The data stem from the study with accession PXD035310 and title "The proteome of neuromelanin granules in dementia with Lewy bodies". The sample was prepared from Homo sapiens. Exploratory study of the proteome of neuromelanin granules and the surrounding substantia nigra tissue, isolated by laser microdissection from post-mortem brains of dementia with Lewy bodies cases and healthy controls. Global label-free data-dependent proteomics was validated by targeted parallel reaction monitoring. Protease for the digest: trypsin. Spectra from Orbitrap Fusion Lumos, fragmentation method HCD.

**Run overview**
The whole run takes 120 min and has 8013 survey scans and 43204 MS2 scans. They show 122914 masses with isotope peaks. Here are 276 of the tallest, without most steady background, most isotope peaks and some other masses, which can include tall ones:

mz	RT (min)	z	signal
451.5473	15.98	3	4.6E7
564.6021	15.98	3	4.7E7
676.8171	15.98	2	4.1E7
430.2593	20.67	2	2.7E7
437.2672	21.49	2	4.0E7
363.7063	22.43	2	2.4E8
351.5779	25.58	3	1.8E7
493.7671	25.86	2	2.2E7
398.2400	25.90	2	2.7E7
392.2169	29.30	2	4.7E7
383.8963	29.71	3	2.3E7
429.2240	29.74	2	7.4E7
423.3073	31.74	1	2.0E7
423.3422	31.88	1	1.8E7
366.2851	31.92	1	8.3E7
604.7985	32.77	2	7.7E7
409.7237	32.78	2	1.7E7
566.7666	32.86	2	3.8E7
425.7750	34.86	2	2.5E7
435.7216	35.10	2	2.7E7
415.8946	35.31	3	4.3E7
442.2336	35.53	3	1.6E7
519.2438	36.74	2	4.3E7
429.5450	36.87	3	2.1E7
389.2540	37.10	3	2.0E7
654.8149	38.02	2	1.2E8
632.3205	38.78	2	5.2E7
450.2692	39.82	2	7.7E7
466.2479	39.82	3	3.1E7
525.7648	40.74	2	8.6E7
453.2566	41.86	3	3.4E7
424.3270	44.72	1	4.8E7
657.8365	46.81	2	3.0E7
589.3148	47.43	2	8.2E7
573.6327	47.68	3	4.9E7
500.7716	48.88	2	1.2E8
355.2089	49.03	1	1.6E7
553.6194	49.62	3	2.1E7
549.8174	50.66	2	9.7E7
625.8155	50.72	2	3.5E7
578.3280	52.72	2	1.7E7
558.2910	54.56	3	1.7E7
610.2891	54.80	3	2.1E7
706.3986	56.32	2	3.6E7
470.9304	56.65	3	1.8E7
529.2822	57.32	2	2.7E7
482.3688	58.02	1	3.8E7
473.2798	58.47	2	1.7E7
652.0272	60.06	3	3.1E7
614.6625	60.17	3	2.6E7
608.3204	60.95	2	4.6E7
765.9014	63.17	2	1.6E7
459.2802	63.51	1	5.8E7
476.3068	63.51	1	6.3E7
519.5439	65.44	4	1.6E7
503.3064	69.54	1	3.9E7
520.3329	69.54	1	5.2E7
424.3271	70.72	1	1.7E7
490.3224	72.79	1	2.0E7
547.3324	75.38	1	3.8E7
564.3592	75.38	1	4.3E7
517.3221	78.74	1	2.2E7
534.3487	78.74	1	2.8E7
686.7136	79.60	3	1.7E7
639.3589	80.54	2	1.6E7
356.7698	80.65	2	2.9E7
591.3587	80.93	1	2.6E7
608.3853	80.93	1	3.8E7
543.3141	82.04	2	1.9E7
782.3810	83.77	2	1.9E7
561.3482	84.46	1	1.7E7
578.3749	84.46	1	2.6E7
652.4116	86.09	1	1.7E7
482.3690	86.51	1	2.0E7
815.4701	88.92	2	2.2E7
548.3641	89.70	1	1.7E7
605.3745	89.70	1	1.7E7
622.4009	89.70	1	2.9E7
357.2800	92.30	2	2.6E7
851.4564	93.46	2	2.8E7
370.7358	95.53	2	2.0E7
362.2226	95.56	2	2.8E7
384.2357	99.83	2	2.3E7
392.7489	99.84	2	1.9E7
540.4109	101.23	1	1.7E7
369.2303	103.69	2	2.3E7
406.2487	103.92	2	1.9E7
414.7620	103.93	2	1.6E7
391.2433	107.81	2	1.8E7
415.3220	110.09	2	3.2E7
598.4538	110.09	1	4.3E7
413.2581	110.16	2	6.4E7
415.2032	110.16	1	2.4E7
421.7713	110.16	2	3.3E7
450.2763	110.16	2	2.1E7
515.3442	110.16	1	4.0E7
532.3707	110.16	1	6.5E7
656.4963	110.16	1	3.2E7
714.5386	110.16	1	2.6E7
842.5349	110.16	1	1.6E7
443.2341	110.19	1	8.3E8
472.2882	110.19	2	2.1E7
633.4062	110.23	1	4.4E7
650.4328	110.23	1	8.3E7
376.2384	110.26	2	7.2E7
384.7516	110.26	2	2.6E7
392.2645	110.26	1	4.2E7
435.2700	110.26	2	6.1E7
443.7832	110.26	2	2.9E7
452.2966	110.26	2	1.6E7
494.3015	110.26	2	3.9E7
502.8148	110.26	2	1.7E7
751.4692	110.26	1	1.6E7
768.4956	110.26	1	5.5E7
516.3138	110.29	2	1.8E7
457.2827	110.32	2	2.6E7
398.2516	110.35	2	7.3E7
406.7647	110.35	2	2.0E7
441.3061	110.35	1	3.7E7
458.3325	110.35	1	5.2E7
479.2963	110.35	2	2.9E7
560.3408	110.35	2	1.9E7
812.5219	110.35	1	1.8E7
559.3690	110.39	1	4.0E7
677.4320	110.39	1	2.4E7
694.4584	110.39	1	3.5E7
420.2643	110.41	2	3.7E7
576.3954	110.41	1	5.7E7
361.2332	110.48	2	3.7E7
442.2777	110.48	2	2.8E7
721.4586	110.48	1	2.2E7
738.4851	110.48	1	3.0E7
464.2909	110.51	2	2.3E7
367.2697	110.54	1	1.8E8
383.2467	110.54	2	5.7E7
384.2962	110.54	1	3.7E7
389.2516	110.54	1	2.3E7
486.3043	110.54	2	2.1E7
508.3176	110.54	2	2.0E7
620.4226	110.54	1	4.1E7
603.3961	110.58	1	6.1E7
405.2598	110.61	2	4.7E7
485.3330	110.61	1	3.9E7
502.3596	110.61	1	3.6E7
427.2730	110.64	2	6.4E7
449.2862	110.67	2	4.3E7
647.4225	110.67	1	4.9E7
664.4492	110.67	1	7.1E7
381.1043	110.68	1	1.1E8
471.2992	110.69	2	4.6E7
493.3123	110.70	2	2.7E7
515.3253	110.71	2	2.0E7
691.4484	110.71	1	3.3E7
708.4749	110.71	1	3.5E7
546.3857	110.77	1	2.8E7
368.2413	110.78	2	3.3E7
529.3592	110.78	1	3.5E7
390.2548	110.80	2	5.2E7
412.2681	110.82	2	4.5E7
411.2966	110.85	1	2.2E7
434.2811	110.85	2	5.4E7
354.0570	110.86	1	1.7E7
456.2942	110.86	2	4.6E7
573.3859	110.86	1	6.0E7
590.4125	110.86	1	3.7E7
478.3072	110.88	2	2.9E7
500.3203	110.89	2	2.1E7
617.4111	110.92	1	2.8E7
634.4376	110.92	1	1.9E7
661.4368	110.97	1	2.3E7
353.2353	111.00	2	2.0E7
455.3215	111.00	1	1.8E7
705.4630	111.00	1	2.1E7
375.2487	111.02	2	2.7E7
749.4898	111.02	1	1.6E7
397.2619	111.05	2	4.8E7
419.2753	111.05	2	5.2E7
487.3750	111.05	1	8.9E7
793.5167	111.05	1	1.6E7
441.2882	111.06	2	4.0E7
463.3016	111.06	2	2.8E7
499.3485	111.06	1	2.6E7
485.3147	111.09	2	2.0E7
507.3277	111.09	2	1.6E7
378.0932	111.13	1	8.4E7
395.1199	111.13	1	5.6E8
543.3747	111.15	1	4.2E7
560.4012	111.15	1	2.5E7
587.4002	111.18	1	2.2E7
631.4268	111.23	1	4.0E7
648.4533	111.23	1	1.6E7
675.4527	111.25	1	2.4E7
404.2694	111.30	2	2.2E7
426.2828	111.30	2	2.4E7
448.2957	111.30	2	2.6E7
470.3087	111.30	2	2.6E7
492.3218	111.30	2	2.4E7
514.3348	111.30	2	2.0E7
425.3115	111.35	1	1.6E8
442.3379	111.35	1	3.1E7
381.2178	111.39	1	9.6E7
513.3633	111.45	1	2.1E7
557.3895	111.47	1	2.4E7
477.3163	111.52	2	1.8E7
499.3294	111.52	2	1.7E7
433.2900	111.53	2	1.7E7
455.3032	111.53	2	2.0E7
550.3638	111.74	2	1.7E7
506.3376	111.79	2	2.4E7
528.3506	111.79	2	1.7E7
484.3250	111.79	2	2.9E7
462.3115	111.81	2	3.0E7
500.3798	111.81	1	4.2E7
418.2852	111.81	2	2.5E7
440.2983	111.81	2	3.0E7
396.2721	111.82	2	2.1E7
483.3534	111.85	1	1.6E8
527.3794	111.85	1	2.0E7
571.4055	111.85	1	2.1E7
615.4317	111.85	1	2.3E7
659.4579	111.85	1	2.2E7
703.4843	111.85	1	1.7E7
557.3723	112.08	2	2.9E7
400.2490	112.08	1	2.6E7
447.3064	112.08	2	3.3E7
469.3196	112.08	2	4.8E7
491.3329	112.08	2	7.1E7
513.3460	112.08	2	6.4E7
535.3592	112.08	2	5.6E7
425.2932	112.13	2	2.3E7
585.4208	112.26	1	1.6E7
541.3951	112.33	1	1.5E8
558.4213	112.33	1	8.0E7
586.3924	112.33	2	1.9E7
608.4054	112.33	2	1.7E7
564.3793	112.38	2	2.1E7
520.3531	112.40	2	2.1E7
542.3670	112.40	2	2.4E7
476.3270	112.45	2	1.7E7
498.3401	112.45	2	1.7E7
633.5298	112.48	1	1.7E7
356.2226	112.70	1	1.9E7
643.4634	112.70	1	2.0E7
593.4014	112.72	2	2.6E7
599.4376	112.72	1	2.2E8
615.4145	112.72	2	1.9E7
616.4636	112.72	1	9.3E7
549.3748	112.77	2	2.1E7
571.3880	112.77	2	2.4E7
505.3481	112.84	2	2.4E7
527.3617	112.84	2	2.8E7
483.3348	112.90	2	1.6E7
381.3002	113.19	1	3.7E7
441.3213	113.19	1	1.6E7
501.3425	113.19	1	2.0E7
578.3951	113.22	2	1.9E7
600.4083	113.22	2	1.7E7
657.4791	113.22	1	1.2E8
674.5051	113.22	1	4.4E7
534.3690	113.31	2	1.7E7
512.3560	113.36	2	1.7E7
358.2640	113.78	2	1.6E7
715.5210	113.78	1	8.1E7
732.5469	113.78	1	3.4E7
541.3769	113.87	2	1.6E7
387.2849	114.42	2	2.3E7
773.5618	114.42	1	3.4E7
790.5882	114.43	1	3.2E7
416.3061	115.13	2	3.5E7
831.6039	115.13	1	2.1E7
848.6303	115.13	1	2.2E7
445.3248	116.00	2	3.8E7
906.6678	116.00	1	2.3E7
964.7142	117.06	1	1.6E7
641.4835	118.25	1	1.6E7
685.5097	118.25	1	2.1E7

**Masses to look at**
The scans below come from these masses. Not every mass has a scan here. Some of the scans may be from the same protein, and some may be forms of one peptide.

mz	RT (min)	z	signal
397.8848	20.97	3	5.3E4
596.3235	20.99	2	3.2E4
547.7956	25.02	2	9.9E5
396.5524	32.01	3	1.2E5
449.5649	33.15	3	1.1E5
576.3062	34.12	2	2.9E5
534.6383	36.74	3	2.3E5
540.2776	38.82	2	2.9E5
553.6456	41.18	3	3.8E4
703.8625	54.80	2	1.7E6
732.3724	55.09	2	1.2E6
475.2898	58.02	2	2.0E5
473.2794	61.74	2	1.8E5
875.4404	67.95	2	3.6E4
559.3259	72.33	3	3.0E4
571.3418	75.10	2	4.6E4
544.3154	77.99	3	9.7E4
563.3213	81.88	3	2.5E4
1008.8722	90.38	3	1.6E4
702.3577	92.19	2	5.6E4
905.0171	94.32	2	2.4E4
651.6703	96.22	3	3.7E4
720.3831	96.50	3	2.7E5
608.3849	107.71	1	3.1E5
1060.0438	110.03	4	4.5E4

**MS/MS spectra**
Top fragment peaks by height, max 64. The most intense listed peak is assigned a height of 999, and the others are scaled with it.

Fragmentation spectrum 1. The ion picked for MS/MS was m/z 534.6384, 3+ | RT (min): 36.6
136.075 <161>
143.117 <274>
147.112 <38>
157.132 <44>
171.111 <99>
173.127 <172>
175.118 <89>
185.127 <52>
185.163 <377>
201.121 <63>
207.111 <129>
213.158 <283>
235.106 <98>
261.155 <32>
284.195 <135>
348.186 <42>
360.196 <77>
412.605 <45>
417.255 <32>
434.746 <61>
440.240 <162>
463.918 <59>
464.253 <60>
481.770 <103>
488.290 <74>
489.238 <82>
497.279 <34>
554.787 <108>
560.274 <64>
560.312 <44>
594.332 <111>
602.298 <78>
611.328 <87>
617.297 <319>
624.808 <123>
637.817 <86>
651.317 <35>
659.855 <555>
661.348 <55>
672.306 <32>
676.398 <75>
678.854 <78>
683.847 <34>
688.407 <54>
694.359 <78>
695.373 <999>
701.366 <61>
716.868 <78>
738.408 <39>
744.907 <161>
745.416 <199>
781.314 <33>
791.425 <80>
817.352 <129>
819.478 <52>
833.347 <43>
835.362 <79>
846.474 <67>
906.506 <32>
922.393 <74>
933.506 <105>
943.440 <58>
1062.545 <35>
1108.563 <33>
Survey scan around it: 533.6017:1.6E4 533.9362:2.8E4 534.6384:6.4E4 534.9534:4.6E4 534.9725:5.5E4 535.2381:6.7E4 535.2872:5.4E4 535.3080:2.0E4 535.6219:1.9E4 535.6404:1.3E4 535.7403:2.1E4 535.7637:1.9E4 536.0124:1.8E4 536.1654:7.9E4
What it could be:
  IVAPISDSPKPPPQR (high)
Peak annotations:
175.118: y1
497.279: y4
594.332: y5
819.478: y7
906.506: y8
1108.563: y10
554.787: y10^2
611.328: y11^2
659.855: y12^2
440.240: y12^3
695.373: y13^2
463.918: y13^3
744.907: y14^2
213.158: b2
284.195: b3
185.163: a2
143.117: int VA-CO
171.111: int VA
173.127: int IS-CO
201.121: int IS
464.253: y13^3 isotope

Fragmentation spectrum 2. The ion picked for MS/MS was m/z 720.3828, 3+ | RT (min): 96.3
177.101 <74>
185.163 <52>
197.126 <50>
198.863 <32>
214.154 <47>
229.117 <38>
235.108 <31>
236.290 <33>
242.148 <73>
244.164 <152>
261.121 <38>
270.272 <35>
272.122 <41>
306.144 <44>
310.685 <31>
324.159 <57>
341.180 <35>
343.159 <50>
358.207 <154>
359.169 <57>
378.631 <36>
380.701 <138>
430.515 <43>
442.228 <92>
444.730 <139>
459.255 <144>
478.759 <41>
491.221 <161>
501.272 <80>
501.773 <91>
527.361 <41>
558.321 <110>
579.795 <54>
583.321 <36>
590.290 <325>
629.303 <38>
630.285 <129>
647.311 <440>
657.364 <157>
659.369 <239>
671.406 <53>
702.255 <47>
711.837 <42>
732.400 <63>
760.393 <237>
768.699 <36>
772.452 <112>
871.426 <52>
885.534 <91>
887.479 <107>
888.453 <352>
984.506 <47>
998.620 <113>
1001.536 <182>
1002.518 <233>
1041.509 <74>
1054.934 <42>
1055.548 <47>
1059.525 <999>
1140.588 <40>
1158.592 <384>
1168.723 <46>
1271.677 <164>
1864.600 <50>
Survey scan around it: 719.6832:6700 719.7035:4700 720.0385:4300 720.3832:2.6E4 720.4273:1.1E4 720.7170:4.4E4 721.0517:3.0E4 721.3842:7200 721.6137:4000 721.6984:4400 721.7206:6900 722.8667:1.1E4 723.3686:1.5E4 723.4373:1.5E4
What it could be:
  [Carbamidomethyl]-FTANVGIQIVGDDLTVTNPK (low)
Peak annotations:
244.164: y2
358.207: y3
459.255: y4
558.321: y5
659.369: y6
772.452: y7
887.479: y8
1059.525: y10
1158.592: y11
579.795: y11^2
1271.677: y12
306.144: b2
491.221: b4
590.290: b5
647.311: b6
760.393: b7
888.453: b8
1001.536: b9
341.180: y3-NH3
442.228: y4-NH3
1041.509: y10-H2O
359.169: b3-H2O
629.303: b6-H2O
630.285: b6-NH3
871.426: b8-NH3
984.506: b9-NH3
1140.588: b11-NH3
177.101: a1
732.400: a7
214.154: int IQ-CO
229.117: int DL
242.148: int IQ
272.122: int VGD

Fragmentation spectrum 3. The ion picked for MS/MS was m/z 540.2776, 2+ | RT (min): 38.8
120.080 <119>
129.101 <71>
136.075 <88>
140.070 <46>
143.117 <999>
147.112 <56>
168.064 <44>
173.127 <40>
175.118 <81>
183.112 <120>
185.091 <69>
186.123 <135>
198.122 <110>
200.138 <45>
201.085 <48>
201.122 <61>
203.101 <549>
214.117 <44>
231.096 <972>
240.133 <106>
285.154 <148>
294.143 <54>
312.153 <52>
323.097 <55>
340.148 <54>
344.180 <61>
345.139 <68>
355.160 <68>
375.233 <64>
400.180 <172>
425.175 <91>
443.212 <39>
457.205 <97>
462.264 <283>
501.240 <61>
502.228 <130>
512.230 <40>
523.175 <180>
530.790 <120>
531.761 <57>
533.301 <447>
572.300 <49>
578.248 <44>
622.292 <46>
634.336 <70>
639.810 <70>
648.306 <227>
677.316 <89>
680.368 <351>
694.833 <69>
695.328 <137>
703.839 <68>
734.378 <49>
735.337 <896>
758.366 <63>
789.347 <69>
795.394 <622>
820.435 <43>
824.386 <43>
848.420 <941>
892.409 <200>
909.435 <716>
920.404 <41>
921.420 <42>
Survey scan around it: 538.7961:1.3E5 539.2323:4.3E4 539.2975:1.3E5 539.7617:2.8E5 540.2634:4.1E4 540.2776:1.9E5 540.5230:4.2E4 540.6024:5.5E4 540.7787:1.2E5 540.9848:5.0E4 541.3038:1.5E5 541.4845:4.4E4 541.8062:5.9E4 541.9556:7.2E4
What it could be:
  [Carbamidomethyl]-LNDFASTVR (fairly high)
Peak annotations:
175.118: y1
375.233: y3
462.264: y4
533.301: y5
680.368: y6
795.394: y7
909.435: y8
285.154: b2
400.180: b3
892.409: y8-NH3
143.117: a1
531.761: prec-NH3^2
120.080: Imm-F

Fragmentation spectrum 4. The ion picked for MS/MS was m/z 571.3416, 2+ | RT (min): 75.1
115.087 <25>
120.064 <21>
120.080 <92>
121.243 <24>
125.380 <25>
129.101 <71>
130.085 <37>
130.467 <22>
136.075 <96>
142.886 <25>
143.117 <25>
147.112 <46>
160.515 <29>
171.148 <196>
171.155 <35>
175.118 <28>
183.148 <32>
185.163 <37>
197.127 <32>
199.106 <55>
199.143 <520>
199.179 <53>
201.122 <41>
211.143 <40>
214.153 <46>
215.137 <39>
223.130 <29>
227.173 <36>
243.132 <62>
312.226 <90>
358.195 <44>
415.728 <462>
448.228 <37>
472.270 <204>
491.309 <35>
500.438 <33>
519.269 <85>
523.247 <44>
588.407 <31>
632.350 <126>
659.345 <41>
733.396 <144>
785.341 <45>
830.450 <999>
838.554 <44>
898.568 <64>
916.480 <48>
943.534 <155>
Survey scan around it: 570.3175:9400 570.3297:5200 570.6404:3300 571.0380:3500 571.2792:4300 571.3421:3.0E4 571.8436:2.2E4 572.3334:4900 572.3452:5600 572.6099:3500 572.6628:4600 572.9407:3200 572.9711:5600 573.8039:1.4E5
What it could be:
  VVLPTLAC[Carbamidomethyl]LR (high)
Peak annotations:
175.118: y1
448.228: y3
519.269: y4
632.350: y5
733.396: y6
830.450: y7
415.728: y7^2
943.534: y8
472.270: y8^2
199.143: b2
312.226: b3
358.195: y6-H2O^2
171.148: a2
183.148: int LP-CO
197.127: int TL-H2O
199.106: int PT
211.143: int LP
215.137: int TL

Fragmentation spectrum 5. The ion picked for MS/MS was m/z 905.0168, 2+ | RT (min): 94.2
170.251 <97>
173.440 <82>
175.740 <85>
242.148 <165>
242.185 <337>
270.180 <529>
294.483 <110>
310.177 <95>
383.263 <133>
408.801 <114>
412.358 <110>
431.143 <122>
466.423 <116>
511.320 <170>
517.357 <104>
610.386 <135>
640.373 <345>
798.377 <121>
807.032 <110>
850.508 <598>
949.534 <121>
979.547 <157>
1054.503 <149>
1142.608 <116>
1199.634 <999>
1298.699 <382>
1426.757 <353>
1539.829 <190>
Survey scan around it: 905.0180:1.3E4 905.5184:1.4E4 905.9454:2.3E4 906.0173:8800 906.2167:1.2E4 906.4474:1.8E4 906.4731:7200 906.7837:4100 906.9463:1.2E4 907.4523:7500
What it could be:
  [Carbamidomethyl]-VLIQVGYEPLPPTIGR (medium)
Peak annotations:
640.373: y6
850.508: y8
979.547: y9
1142.608: y10
1199.634: y11
1298.699: y12
1426.757: y13
1539.829: y14
270.180: b2
383.263: b3
511.320: b4
610.386: b5
242.185: a2
242.148: int IQ

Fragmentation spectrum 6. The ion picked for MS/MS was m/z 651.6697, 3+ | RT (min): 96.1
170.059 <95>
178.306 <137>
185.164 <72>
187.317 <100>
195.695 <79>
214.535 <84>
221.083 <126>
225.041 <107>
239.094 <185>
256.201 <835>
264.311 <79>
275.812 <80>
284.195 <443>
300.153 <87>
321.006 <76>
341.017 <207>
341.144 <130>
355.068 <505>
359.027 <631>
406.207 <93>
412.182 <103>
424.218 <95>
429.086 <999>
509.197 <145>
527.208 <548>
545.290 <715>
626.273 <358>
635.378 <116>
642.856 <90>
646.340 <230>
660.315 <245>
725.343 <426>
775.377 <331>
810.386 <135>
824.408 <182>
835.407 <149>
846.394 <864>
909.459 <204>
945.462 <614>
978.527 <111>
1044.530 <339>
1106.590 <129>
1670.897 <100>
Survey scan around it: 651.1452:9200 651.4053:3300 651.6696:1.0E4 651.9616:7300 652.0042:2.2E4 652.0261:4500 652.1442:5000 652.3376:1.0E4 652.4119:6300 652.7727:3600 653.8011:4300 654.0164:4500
What it could be:
  [Carbamidomethyl]-IIPGADADVVVWDPEATK (very low)
Peak annotations:
545.290: y5
660.315: y6
846.394: y7
945.462: y8
1044.530: y9
835.407: y16^2
284.195: b2
909.459: b9
256.201: a2
341.144: int PGAD
412.182: int PGADA
527.208: int PGADAD

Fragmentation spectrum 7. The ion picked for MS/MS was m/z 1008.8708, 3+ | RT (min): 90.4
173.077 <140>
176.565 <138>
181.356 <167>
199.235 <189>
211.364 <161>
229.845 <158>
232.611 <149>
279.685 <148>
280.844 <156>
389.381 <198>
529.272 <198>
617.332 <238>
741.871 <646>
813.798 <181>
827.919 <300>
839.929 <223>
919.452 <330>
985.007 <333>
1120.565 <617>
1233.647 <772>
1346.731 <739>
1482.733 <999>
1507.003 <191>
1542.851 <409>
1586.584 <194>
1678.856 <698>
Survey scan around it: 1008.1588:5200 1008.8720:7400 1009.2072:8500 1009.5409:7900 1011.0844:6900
What it could be:
  HIAQLAGNSDLILPVPAFNVINGGSHAGNK (low)
Peak annotations:
1482.733: y15
741.871: y15^2
1678.856: y17
839.929: y17^2
1120.565: b11
1233.647: b12
617.332: b12^2
1346.731: b13
1542.851: b15
529.272: int PAFNV

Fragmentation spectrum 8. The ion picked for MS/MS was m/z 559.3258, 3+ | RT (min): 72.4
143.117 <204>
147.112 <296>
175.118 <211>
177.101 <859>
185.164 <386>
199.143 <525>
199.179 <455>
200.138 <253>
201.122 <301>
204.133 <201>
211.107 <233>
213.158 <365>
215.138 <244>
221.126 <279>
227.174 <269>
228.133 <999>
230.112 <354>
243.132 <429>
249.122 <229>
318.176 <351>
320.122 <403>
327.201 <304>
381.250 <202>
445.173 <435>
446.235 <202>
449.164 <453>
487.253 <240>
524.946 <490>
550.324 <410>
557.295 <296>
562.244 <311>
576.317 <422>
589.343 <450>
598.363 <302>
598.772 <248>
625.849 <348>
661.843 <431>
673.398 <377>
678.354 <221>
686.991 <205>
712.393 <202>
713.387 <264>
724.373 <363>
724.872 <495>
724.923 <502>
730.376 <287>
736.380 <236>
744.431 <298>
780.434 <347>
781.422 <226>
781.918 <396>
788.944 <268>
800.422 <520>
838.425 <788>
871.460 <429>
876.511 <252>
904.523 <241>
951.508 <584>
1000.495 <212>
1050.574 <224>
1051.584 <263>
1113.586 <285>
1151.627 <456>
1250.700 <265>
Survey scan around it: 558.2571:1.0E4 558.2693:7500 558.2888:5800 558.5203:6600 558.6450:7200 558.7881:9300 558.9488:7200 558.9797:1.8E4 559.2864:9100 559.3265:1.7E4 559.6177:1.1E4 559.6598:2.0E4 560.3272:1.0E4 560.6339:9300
What it could be:
  VQVVVTVLDYDKIGK (medium)
  VQVVVTVLDYDKLGK (very low)
The I/L forms fit the peaks equally well.
Peak annotations for the first candidate:
147.112: y1
204.133: y2
838.425: y7
951.508: y8
1050.574: y9
1151.627: y10
576.317: y10^2
1250.700: y11
625.849: y11^2
724.923: y13^2
788.944: y14^2
228.133: b2
327.201: b3
780.434: y14-NH3^2
211.107: b2-NH3
200.138: a2
1051.584: y9 isotope

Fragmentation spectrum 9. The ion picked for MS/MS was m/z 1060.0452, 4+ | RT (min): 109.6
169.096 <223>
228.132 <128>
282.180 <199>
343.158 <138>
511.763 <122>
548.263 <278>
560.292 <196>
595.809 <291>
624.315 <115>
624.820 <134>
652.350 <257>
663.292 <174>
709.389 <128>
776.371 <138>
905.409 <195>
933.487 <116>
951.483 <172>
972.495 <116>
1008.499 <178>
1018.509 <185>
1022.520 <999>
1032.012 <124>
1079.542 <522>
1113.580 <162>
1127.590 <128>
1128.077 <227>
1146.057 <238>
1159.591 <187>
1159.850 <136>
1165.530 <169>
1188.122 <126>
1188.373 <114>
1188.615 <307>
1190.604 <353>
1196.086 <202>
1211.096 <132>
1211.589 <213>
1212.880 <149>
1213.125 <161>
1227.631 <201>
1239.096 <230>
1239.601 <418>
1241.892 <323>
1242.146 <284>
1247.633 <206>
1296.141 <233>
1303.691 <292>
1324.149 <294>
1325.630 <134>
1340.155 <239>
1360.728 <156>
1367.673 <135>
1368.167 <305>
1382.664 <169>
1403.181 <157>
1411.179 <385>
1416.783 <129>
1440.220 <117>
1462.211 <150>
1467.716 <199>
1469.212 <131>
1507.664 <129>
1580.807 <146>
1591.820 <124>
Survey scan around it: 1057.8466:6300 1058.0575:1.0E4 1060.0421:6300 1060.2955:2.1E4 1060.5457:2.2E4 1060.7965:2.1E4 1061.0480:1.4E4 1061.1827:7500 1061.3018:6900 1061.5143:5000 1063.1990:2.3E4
What it could be:
  AVDHINSTIAPALISSGLSVVEQEK[Carbamidomethyl]LDNLM[Oxidation]LELDGTENK (very low)
  AVDHINSTIAPALISSGLSVVEQE[Carbamidomethyl]KLDNLM[Oxidation]LELDGTENK (very low)
  AVDHINSTIAPALISSGLSVVE[Carbamidomethyl]QEKLDNLM[Oxidation]LELDGTENK (very low)
Same sequence; the site is what is uncertain.
Peak annotations for the first candidate:
548.263: y5
663.292: y6
776.371: y7
905.409: y8
1018.509: y9
1165.530: y10
1507.664: y13
1032.012: y17^2
1146.057: y19^2
1239.096: y21^2
1324.149: y23^2
1367.673: y24^2
1411.179: y25^2
1467.716: y26^2
951.483: b9
1022.520: b10
511.763: b10^2
560.292: b11^2
1190.604: b12
595.809: b12^2
1303.691: b13
652.350: b13^2
1416.783: b14
933.487: b9-H2O
169.096: int AP
228.132: int IN
282.180: int IAP
343.158: int LDN
1239.601: y21^2 isotope
1368.167: y24^2 isotope

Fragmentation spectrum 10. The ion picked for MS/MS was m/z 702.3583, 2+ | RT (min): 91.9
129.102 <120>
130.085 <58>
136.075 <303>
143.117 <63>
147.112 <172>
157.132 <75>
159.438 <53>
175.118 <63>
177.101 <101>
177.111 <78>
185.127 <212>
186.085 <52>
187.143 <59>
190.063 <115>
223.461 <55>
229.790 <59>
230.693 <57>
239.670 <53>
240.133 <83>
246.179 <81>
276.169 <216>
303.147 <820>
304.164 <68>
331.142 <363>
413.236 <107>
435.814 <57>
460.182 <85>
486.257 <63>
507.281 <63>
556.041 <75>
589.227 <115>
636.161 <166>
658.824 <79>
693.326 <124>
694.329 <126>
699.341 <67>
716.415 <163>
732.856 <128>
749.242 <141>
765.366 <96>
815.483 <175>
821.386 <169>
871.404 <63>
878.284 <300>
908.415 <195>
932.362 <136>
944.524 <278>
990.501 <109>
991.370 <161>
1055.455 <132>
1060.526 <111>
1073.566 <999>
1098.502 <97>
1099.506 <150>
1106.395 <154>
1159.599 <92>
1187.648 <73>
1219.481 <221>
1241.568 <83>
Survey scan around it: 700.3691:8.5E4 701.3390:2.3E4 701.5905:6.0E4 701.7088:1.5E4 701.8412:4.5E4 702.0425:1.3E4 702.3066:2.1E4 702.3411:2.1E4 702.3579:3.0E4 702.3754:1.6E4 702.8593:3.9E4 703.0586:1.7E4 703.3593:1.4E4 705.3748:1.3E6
What it could be:
  [Carbamidomethyl]-C[Carbamidomethyl]LEEVEDLIVK (medium)
Peak annotations:
147.112: y1
246.179: y2
716.415: y6
815.483: y7
944.524: y8
1073.566: y9
331.142: b2
460.182: b3
589.227: b4
932.362: b7
129.102: y1-H2O
130.085: y1-NH3
190.063: a1
303.147: a2

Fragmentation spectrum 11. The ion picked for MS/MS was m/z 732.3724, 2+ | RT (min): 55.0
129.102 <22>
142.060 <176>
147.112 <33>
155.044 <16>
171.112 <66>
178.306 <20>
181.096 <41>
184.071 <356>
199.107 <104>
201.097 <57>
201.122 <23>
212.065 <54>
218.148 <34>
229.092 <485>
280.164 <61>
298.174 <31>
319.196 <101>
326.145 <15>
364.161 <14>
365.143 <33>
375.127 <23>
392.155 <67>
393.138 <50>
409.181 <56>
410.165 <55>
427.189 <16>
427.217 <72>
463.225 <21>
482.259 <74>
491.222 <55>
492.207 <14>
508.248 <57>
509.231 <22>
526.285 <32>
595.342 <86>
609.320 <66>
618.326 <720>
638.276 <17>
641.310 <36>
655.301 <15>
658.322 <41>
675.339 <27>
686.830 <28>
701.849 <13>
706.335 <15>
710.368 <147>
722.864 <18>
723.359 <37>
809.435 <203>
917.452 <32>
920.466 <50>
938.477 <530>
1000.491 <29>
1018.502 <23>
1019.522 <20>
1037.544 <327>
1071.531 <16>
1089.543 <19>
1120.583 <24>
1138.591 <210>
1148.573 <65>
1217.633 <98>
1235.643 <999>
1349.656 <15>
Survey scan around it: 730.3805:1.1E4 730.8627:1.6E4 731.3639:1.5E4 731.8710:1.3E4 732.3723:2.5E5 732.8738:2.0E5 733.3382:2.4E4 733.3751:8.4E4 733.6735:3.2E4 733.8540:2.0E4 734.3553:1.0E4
What it could be:
  [Carbamidomethyl]-GNPTVEVDLYTAK (low)
Peak annotations:
147.112: y1
218.148: y2
319.196: y3
482.259: y4
595.342: y5
710.368: y6
809.435: y7
938.477: y8
1037.544: y9
1138.591: y10
1235.643: y11
618.326: y11^2
229.092: b2
326.145: b3
427.189: b4
655.301: b6
129.102: y1-H2O
201.122: y2-NH3
920.466: y8-H2O
1120.583: y10-H2O
1217.633: y11-H2O
609.320: y11-H2O^2
212.065: b2-NH3
409.181: b4-H2O
410.165: b4-NH3
508.248: b5-H2O
509.231: b5-NH3
638.276: b6-NH3
201.097: a2
723.359: prec-H2O^2
171.112: int PT-CO
181.096: int PT-H2O
199.107: int PT
280.164: int PTV-H2O
298.174: int PTV
427.217: int PTVE
526.285: int PTVEV
641.310: int PTVEVD

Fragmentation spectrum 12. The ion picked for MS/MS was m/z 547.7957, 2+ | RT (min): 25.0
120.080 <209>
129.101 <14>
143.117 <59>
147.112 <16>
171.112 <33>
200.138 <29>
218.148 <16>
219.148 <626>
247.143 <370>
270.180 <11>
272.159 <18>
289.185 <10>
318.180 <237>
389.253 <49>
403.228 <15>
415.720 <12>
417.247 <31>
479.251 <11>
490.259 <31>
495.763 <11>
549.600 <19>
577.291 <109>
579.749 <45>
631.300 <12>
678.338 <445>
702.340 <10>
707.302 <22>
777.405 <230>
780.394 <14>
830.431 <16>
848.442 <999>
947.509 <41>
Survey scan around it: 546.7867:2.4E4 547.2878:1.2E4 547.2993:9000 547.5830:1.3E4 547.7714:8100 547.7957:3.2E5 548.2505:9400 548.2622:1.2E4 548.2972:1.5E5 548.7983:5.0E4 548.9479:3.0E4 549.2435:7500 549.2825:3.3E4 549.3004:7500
What it could be:
  FVAVTSSNAAK (high)
Peak annotations:
147.112: y1
218.148: y2
289.185: y3
403.228: y4
490.259: y5
577.291: y6
678.338: y7
777.405: y8
848.442: y9
947.509: y10
247.143: b2
318.180: b3
417.247: b4
129.101: y1-H2O
200.138: y2-H2O
272.159: y3-NH3
830.431: y9-H2O
415.720: y9-H2O^2
219.148: a2
389.253: a4
143.117: int VA-CO
171.112: int VA
270.180: int VAV
120.080: Imm-F

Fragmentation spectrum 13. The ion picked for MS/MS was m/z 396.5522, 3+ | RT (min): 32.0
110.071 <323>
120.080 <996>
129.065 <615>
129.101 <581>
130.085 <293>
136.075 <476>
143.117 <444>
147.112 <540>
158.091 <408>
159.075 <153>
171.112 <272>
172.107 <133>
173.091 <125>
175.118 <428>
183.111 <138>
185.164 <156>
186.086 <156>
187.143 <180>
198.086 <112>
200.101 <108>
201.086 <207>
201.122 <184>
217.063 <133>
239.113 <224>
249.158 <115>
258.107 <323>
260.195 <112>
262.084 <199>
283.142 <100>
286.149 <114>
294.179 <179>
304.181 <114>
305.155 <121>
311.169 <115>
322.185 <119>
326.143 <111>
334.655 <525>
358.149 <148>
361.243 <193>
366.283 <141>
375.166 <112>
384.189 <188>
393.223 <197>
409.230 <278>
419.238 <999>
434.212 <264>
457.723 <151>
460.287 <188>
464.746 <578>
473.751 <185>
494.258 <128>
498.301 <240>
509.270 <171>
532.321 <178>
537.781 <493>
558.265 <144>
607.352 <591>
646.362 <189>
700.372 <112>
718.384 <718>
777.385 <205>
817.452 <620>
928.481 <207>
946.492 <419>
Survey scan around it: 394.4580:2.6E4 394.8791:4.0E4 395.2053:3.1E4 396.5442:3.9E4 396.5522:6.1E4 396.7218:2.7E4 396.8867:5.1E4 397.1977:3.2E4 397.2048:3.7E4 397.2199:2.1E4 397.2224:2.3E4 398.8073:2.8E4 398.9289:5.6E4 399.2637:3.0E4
What it could be:
  LGAEVYH[Carbamidomethyl]TLK (low)
Peak annotations:
147.112: y1
260.195: y2
361.243: y3
718.384: y5
817.452: y6
409.230: y6^2
946.492: y7
473.751: y7^2
509.270: y8^2
537.781: y9^2
171.112: b2
129.101: y1-H2O
130.085: y1-NH3
700.372: y5-H2O
928.481: y7-H2O
464.746: y7-H2O^2
143.117: a2
258.107: int GAE
558.265: int VYH[Carbamidomethyl]T
110.071: Imm-H
136.075: Imm-Y

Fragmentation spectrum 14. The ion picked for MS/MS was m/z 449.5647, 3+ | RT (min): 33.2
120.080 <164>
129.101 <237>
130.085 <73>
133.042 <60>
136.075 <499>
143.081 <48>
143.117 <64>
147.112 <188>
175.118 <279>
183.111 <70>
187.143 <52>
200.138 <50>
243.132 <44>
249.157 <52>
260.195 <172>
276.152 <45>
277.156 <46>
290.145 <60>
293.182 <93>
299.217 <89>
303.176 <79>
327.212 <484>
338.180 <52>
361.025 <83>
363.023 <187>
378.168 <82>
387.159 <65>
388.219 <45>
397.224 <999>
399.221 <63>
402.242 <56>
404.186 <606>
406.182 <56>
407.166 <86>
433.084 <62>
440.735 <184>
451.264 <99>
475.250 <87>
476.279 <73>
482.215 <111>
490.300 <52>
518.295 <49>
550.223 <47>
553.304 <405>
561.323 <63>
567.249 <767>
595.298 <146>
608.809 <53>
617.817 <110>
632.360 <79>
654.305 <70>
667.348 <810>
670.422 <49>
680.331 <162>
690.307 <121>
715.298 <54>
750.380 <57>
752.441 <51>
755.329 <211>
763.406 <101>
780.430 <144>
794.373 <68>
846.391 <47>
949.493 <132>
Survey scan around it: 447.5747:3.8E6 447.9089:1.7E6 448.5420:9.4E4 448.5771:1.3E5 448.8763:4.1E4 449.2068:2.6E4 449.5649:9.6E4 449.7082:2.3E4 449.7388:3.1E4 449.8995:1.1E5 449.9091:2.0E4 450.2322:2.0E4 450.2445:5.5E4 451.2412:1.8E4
What it could be:
  [Carbamidomethyl]-RLPENLYNDR (medium)
Peak annotations:
175.118: y1
290.145: y2
404.186: y3
567.249: y4
680.331: y5
794.373: y6
327.212: b2
553.304: b4
277.156: b4^2
667.348: b5
780.430: b6
387.159: y3-NH3
550.223: y4-NH3
763.406: b6-NH3
299.217: a2
752.441: a6
136.075: Imm-Y

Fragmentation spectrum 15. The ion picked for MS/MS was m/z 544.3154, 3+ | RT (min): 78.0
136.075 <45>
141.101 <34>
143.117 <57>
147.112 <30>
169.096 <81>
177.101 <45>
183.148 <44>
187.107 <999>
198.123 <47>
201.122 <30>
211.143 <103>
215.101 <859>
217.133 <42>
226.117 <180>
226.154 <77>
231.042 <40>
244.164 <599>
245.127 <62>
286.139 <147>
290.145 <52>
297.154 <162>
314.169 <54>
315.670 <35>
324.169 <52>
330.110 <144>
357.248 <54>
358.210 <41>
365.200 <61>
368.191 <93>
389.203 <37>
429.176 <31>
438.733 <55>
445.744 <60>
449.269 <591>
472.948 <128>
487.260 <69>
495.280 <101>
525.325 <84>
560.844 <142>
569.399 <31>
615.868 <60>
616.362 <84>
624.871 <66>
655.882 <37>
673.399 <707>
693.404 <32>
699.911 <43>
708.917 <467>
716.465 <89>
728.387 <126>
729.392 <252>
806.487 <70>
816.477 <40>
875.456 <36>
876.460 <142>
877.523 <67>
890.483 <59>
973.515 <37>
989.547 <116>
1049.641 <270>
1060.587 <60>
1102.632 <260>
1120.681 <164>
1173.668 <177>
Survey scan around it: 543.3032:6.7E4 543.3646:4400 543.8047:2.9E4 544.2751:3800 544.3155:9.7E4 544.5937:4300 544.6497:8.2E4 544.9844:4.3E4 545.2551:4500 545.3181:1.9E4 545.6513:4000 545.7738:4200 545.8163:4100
What it could be:
  DVAPQAPVHFLVIPK (high)
Peak annotations:
147.112: y1
244.164: y2
357.248: y3
569.399: y5
716.465: y6
1049.641: y9
525.325: y9^2
1120.681: y10
560.844: y10^2
624.871: y11^2
673.399: y12^2
449.269: y12^3
708.917: y13^2
472.948: y13^3
215.101: b2
286.139: b3
226.154: y2-H2O
616.362: y11-NH3^2
187.107: a2
141.101: int AP-CO
169.096: int AP
183.148: int IP-CO
198.123: int PQ-CO
211.143: int IP
226.117: int PQ
297.154: int APQ
368.191: int APQA
693.404: int PVHFLV

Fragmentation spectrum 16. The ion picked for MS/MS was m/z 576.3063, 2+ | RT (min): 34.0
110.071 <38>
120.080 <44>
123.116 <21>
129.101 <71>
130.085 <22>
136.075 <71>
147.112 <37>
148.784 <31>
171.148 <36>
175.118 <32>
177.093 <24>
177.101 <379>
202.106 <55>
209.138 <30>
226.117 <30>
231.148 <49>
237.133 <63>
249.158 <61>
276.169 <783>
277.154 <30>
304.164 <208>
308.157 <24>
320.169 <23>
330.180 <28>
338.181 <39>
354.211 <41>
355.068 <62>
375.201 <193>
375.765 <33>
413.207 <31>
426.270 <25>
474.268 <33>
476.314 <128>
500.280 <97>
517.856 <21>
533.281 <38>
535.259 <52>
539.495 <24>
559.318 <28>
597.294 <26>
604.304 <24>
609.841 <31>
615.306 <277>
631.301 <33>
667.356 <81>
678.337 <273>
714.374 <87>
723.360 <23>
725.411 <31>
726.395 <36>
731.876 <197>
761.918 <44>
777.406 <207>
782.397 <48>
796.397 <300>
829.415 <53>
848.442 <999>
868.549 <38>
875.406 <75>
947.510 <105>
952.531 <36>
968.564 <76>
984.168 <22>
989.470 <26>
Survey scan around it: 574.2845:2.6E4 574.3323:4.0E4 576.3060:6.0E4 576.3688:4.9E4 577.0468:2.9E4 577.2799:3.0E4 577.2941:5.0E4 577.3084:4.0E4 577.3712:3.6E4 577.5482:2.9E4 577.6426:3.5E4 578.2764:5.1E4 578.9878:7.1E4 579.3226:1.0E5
Against scan 12, the neutral mass is about 57.02 Da heavier. The peaks in common include that scan's y1, y7, y8, y9 and y10. Moved by the same mass: that scan's b2 to 304.164, b3 to 375.201, b4 to 474.268.
What it could be:
  [Carbamidomethyl]-FVAVTSSNAAK (fairly high)
Peak annotations:
147.112: y1
678.337: y7
777.406: y8
848.442: y9
947.510: y10
304.164: b2
375.201: b3
474.268: b4
129.101: y1-H2O
130.085: y1-NH3
177.101: a1
276.169: a2
120.080: Imm-F

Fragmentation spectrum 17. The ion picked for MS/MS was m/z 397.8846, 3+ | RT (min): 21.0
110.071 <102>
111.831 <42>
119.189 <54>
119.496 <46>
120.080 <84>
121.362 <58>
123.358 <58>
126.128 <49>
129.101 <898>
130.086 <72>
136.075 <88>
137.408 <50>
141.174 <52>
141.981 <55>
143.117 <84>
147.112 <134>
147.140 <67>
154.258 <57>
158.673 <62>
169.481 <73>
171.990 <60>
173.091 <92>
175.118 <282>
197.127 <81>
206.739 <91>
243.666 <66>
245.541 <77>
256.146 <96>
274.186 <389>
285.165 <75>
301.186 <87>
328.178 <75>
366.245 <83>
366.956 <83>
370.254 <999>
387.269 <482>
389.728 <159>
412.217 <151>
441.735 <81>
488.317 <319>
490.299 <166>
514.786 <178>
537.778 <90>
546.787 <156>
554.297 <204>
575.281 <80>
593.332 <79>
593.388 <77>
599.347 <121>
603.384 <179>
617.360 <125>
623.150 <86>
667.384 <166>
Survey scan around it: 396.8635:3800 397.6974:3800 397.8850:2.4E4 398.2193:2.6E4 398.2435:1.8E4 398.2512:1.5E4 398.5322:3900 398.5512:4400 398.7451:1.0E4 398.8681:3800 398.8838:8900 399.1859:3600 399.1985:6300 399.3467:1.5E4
What it could be:
  VKAEM[Oxidation]ETLVR (high)
Peak annotations:
175.118: y1
274.186: y2
387.269: y3
488.317: y4
617.360: y5
546.787: y9^2
575.281: b5
599.347: y5-H2O
514.786: y9-CH4SO^2
537.778: y9-H2O^2

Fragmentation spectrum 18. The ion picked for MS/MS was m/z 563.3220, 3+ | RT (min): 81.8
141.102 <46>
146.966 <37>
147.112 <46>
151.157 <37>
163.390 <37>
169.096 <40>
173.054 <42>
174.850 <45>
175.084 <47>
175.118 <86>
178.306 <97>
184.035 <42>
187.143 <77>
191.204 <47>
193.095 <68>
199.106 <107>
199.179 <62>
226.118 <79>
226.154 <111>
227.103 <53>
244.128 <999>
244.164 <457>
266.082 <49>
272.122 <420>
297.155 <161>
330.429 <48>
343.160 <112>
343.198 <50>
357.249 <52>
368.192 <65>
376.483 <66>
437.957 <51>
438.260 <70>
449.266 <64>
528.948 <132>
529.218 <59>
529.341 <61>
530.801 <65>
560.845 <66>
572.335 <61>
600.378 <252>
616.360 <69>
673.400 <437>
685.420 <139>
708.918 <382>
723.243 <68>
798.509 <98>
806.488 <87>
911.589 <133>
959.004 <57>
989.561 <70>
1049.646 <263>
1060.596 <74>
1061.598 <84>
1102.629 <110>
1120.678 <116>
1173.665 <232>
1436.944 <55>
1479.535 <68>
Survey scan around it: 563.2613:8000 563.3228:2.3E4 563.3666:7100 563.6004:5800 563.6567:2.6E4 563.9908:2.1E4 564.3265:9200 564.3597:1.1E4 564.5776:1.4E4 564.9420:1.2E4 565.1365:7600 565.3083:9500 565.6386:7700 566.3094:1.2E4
Relative to scan 15, the neutral mass is about 57.02 Da heavier. Shared peaks include that scan's y2, y3, y9, y10, y10^2, y12^2, y12^3 and y13^2. Moved by the same mass: that scan's b2 to 272.122, b3 to 343.160.
What it could be:
  [Carbamidomethyl]-DVAPQAPVHFLVIPK (medium)
  D[Carbamidomethyl]VAPQAPVHFLVIPK (very low)
Same sequence; the site is what is uncertain.
Peak annotations for the first candidate:
147.112: y1
244.164: y2
357.249: y3
1049.646: y9
1120.678: y10
560.845: y10^2
673.400: y12^2
449.266: y12^3
708.918: y13^2
173.054: b1
272.122: b2
343.160: b3
226.154: y2-H2O
616.360: y11-NH3^2
244.128: a2
141.102: int AP-CO
169.096: int AP
226.118: int PQ
297.155: int APQ
368.192: int APQA

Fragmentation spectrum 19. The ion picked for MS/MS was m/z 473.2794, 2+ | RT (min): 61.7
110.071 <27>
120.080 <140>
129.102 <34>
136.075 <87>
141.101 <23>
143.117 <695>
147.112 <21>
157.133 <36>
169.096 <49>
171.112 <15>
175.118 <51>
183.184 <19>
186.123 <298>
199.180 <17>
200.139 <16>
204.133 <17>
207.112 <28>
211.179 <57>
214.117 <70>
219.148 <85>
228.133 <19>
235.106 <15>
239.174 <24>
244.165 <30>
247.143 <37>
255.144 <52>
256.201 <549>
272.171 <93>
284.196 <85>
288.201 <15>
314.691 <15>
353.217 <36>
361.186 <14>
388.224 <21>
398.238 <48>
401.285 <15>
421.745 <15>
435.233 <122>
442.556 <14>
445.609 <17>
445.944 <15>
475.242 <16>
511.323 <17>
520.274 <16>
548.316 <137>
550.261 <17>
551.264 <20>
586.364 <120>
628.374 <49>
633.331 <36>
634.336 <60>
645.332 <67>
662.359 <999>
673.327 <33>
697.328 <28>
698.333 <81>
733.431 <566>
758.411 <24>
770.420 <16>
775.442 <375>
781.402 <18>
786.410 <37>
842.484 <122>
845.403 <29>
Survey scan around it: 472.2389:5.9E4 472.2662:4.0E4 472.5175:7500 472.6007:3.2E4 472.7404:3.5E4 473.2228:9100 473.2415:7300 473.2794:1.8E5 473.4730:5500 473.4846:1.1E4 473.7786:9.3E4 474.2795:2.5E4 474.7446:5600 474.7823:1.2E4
What it could be:
  [Carbamidomethyl]-LLNLYPR (fairly high)
Peak annotations:
175.118: y1
272.171: y2
435.233: y3
548.316: y4
662.359: y5
775.442: y6
388.224: y6^2
171.112: b1
284.196: b2
398.238: b3
511.323: b4
255.144: y2-NH3
645.332: y5-NH3
758.411: y6-NH3
143.117: a1
256.201: a2
200.139: int LN-CO
228.133: int LN
136.075: Imm-Y

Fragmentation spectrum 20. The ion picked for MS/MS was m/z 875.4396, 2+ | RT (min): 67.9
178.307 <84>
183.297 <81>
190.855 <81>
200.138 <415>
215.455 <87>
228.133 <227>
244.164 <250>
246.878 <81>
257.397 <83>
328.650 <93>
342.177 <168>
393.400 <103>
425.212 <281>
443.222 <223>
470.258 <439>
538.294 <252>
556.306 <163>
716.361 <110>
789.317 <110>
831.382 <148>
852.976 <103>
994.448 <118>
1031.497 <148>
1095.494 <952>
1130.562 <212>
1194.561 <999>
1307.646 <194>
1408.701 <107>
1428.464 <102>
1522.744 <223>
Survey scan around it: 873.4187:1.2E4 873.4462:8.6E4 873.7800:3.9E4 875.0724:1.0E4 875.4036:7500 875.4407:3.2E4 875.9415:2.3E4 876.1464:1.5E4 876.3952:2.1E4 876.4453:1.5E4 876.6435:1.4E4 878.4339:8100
What it could be:
  [Carbamidomethyl]-GINTLVTYDM[Oxidation]VPEPK (medium)
Peak annotations:
244.164: y2
470.258: y4
716.361: y6
831.382: y7
994.448: y8
1095.494: y9
1194.561: y10
1307.646: y11
1408.701: y12
1522.744: y13
228.133: b2
342.177: b3
443.222: b4
556.306: b5
1031.497: y9-CH4SO
1130.562: y10-CH4SO
425.212: b4-H2O
538.294: b5-H2O
200.138: a2

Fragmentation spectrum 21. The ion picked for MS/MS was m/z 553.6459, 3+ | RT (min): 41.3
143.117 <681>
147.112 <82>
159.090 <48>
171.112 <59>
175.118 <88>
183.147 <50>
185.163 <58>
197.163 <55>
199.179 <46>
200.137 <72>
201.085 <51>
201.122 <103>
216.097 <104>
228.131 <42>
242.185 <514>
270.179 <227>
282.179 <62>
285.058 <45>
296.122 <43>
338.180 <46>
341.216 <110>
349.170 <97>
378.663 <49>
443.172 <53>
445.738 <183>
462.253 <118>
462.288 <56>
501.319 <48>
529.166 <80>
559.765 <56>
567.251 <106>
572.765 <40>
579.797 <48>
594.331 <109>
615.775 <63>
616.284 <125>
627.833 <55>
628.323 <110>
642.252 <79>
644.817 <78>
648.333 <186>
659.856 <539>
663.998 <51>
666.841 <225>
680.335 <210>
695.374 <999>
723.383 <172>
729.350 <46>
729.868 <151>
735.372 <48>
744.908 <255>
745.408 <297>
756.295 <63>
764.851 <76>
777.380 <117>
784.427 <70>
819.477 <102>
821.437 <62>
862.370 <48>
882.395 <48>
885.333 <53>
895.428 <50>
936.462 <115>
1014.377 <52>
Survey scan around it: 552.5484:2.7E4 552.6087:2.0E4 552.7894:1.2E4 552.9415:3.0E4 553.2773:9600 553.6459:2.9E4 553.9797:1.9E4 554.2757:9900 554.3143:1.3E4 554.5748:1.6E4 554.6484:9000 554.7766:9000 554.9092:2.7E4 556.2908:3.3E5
What it could be:
  [Carbamidomethyl]-IVAPISDSPKPPPQR (very low)
Peak annotations:
175.118: y1
594.331: y5
819.477: y7
659.856: y12^2
695.374: y13^2
744.908: y14^2
171.112: b1
270.179: b2
341.216: b3
143.117: a1
242.185: a2
201.122: int IS
282.179: int API
745.408: y14^2 isotope

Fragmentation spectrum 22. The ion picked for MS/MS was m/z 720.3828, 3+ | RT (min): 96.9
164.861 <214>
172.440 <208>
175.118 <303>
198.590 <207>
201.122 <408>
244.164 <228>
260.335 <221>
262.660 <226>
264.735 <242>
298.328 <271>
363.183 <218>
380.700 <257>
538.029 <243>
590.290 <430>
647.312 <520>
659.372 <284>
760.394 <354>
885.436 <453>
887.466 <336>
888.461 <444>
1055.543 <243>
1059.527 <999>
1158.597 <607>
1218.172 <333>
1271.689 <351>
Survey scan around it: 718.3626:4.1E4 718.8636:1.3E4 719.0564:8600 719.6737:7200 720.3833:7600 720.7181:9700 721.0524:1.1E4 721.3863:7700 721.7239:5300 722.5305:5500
What it could be:
  [Carbamidomethyl]-FTANVGIQIVGDDLTVTNPK (low)
Peak annotations:
244.164: y2
659.372: y6
887.466: y8
1059.527: y10
1158.597: y11
1271.689: y12
590.290: b5
647.312: b6
760.394: b7
888.461: b8
201.122: int TV

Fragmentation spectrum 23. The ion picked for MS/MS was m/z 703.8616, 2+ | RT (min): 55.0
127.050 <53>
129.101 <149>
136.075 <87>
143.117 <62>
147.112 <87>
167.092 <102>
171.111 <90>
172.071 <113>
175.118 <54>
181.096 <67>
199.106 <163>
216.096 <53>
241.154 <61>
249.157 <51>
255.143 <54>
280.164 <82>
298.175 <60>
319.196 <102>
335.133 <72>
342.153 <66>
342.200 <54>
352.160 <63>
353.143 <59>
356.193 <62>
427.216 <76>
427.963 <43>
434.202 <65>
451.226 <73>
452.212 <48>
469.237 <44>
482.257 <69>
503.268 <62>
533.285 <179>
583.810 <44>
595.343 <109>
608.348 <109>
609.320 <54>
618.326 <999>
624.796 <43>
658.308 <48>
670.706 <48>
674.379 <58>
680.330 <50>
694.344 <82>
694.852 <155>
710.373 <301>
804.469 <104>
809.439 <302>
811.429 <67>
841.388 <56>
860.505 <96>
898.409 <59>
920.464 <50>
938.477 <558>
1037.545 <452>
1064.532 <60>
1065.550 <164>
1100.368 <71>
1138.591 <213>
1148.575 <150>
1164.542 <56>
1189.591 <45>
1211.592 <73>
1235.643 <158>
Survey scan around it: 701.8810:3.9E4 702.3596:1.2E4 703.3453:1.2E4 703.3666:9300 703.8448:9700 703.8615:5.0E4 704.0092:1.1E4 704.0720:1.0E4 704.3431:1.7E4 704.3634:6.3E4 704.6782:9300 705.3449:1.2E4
What it could be:
  GNPTVEVDLYTAK (fairly high)
Peak annotations:
147.112: y1
319.196: y3
482.257: y4
595.343: y5
710.373: y6
809.439: y7
938.477: y8
1037.545: y9
1138.591: y10
1235.643: y11
618.326: y11^2
172.071: b2
469.237: b5
129.101: y1-H2O
920.464: y8-H2O
609.320: y11-H2O^2
352.160: b4-H2O
353.143: b4-NH3
451.226: b5-H2O
452.212: b5-NH3
694.852: prec-H2O^2
171.111: int PT-CO
181.096: int PT-H2O
199.106: int PT
280.164: int PTV-H2O
298.175: int PTV
427.216: int PTVE
136.075: Imm-Y

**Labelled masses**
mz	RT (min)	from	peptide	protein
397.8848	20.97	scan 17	VKAEM[Oxidation]ETLVR	DPYSL5
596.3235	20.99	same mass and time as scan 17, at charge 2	VKAEM[Oxidation]ETLVR	DPYSL5
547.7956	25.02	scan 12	FVAVTSSNAAK	DPYSL5
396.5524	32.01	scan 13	LGAEVYH[Carbamidomethyl]TLK (only a guess)	ENO2, if the peptide is right
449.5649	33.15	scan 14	[Carbamidomethyl]-RLPENLYNDR (uncertain)	UQCRB, if the peptide is right
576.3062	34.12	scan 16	[Carbamidomethyl]-FVAVTSSNAAK	DPYSL5
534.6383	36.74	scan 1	IVAPISDSPKPPPQR	PGLS
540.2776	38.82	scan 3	[Carbamidomethyl]-LNDFASTVR	COX5A
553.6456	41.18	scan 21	[Carbamidomethyl]-IVAPISDSPKPPPQR (only a guess)	PGLS, if the peptide is right
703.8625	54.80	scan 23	GNPTVEVDLYTAK	ENO2
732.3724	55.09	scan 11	[Carbamidomethyl]-GNPTVEVDLYTAK (only a guess)	ENO2, if the peptide is right
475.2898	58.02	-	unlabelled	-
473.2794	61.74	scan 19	[Carbamidomethyl]-LLNLYPR	DPYSL5
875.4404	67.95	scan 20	[Carbamidomethyl]-GINTLVTYDM[Oxidation]VPEPK (uncertain)	COX5A, if the peptide is right
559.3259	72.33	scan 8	VQVVVTVLDYDKIGK (I or L uncertain)	SYT1 (or a close relative)
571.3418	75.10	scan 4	VVLPTLAC[Carbamidomethyl]LR	PLCB1
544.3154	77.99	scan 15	DVAPQAPVHFLVIPK	HINT2
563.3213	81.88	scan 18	[Carbamidomethyl]-DVAPQAPVHFLVIPK (site uncertain)	HINT2
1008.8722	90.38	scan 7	HIAQLAGNSDLILPVPAFNVINGGSHAGNK (uncertain)	ENO2, if the peptide is right
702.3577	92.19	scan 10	[Carbamidomethyl]-C[Carbamidomethyl]LEEVEDLIVK (uncertain)	ABAT, if the peptide is right
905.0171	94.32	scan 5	[Carbamidomethyl]-VLIQVGYEPLPPTIGR (uncertain)	MTCH2, if the peptide is right
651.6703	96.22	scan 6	[Carbamidomethyl]-IIPGADADVVVWDPEATK (only a guess)	DPYSL5, if the peptide is right
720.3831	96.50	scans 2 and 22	[Carbamidomethyl]-FTANVGIQIVGDDLTVTNPK (uncertain)	ENO2, if the peptide is right
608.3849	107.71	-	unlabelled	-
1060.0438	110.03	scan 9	AVDHINSTIAPALISSGLSVVEQEK[Carbamidomethyl]LDNLM[Oxidation]LELDGTENK (only a guess)	ENO2, if the peptide is right

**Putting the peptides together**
- Scans 12, 16, 17 and 19: 3 peptides of Dihydropyrimidinase-related protein 5 (DPYSL5, Q9BPU6). These scans cover residues 141-150 and 373-390 of its 564 residues. Scan 6 may belong here too.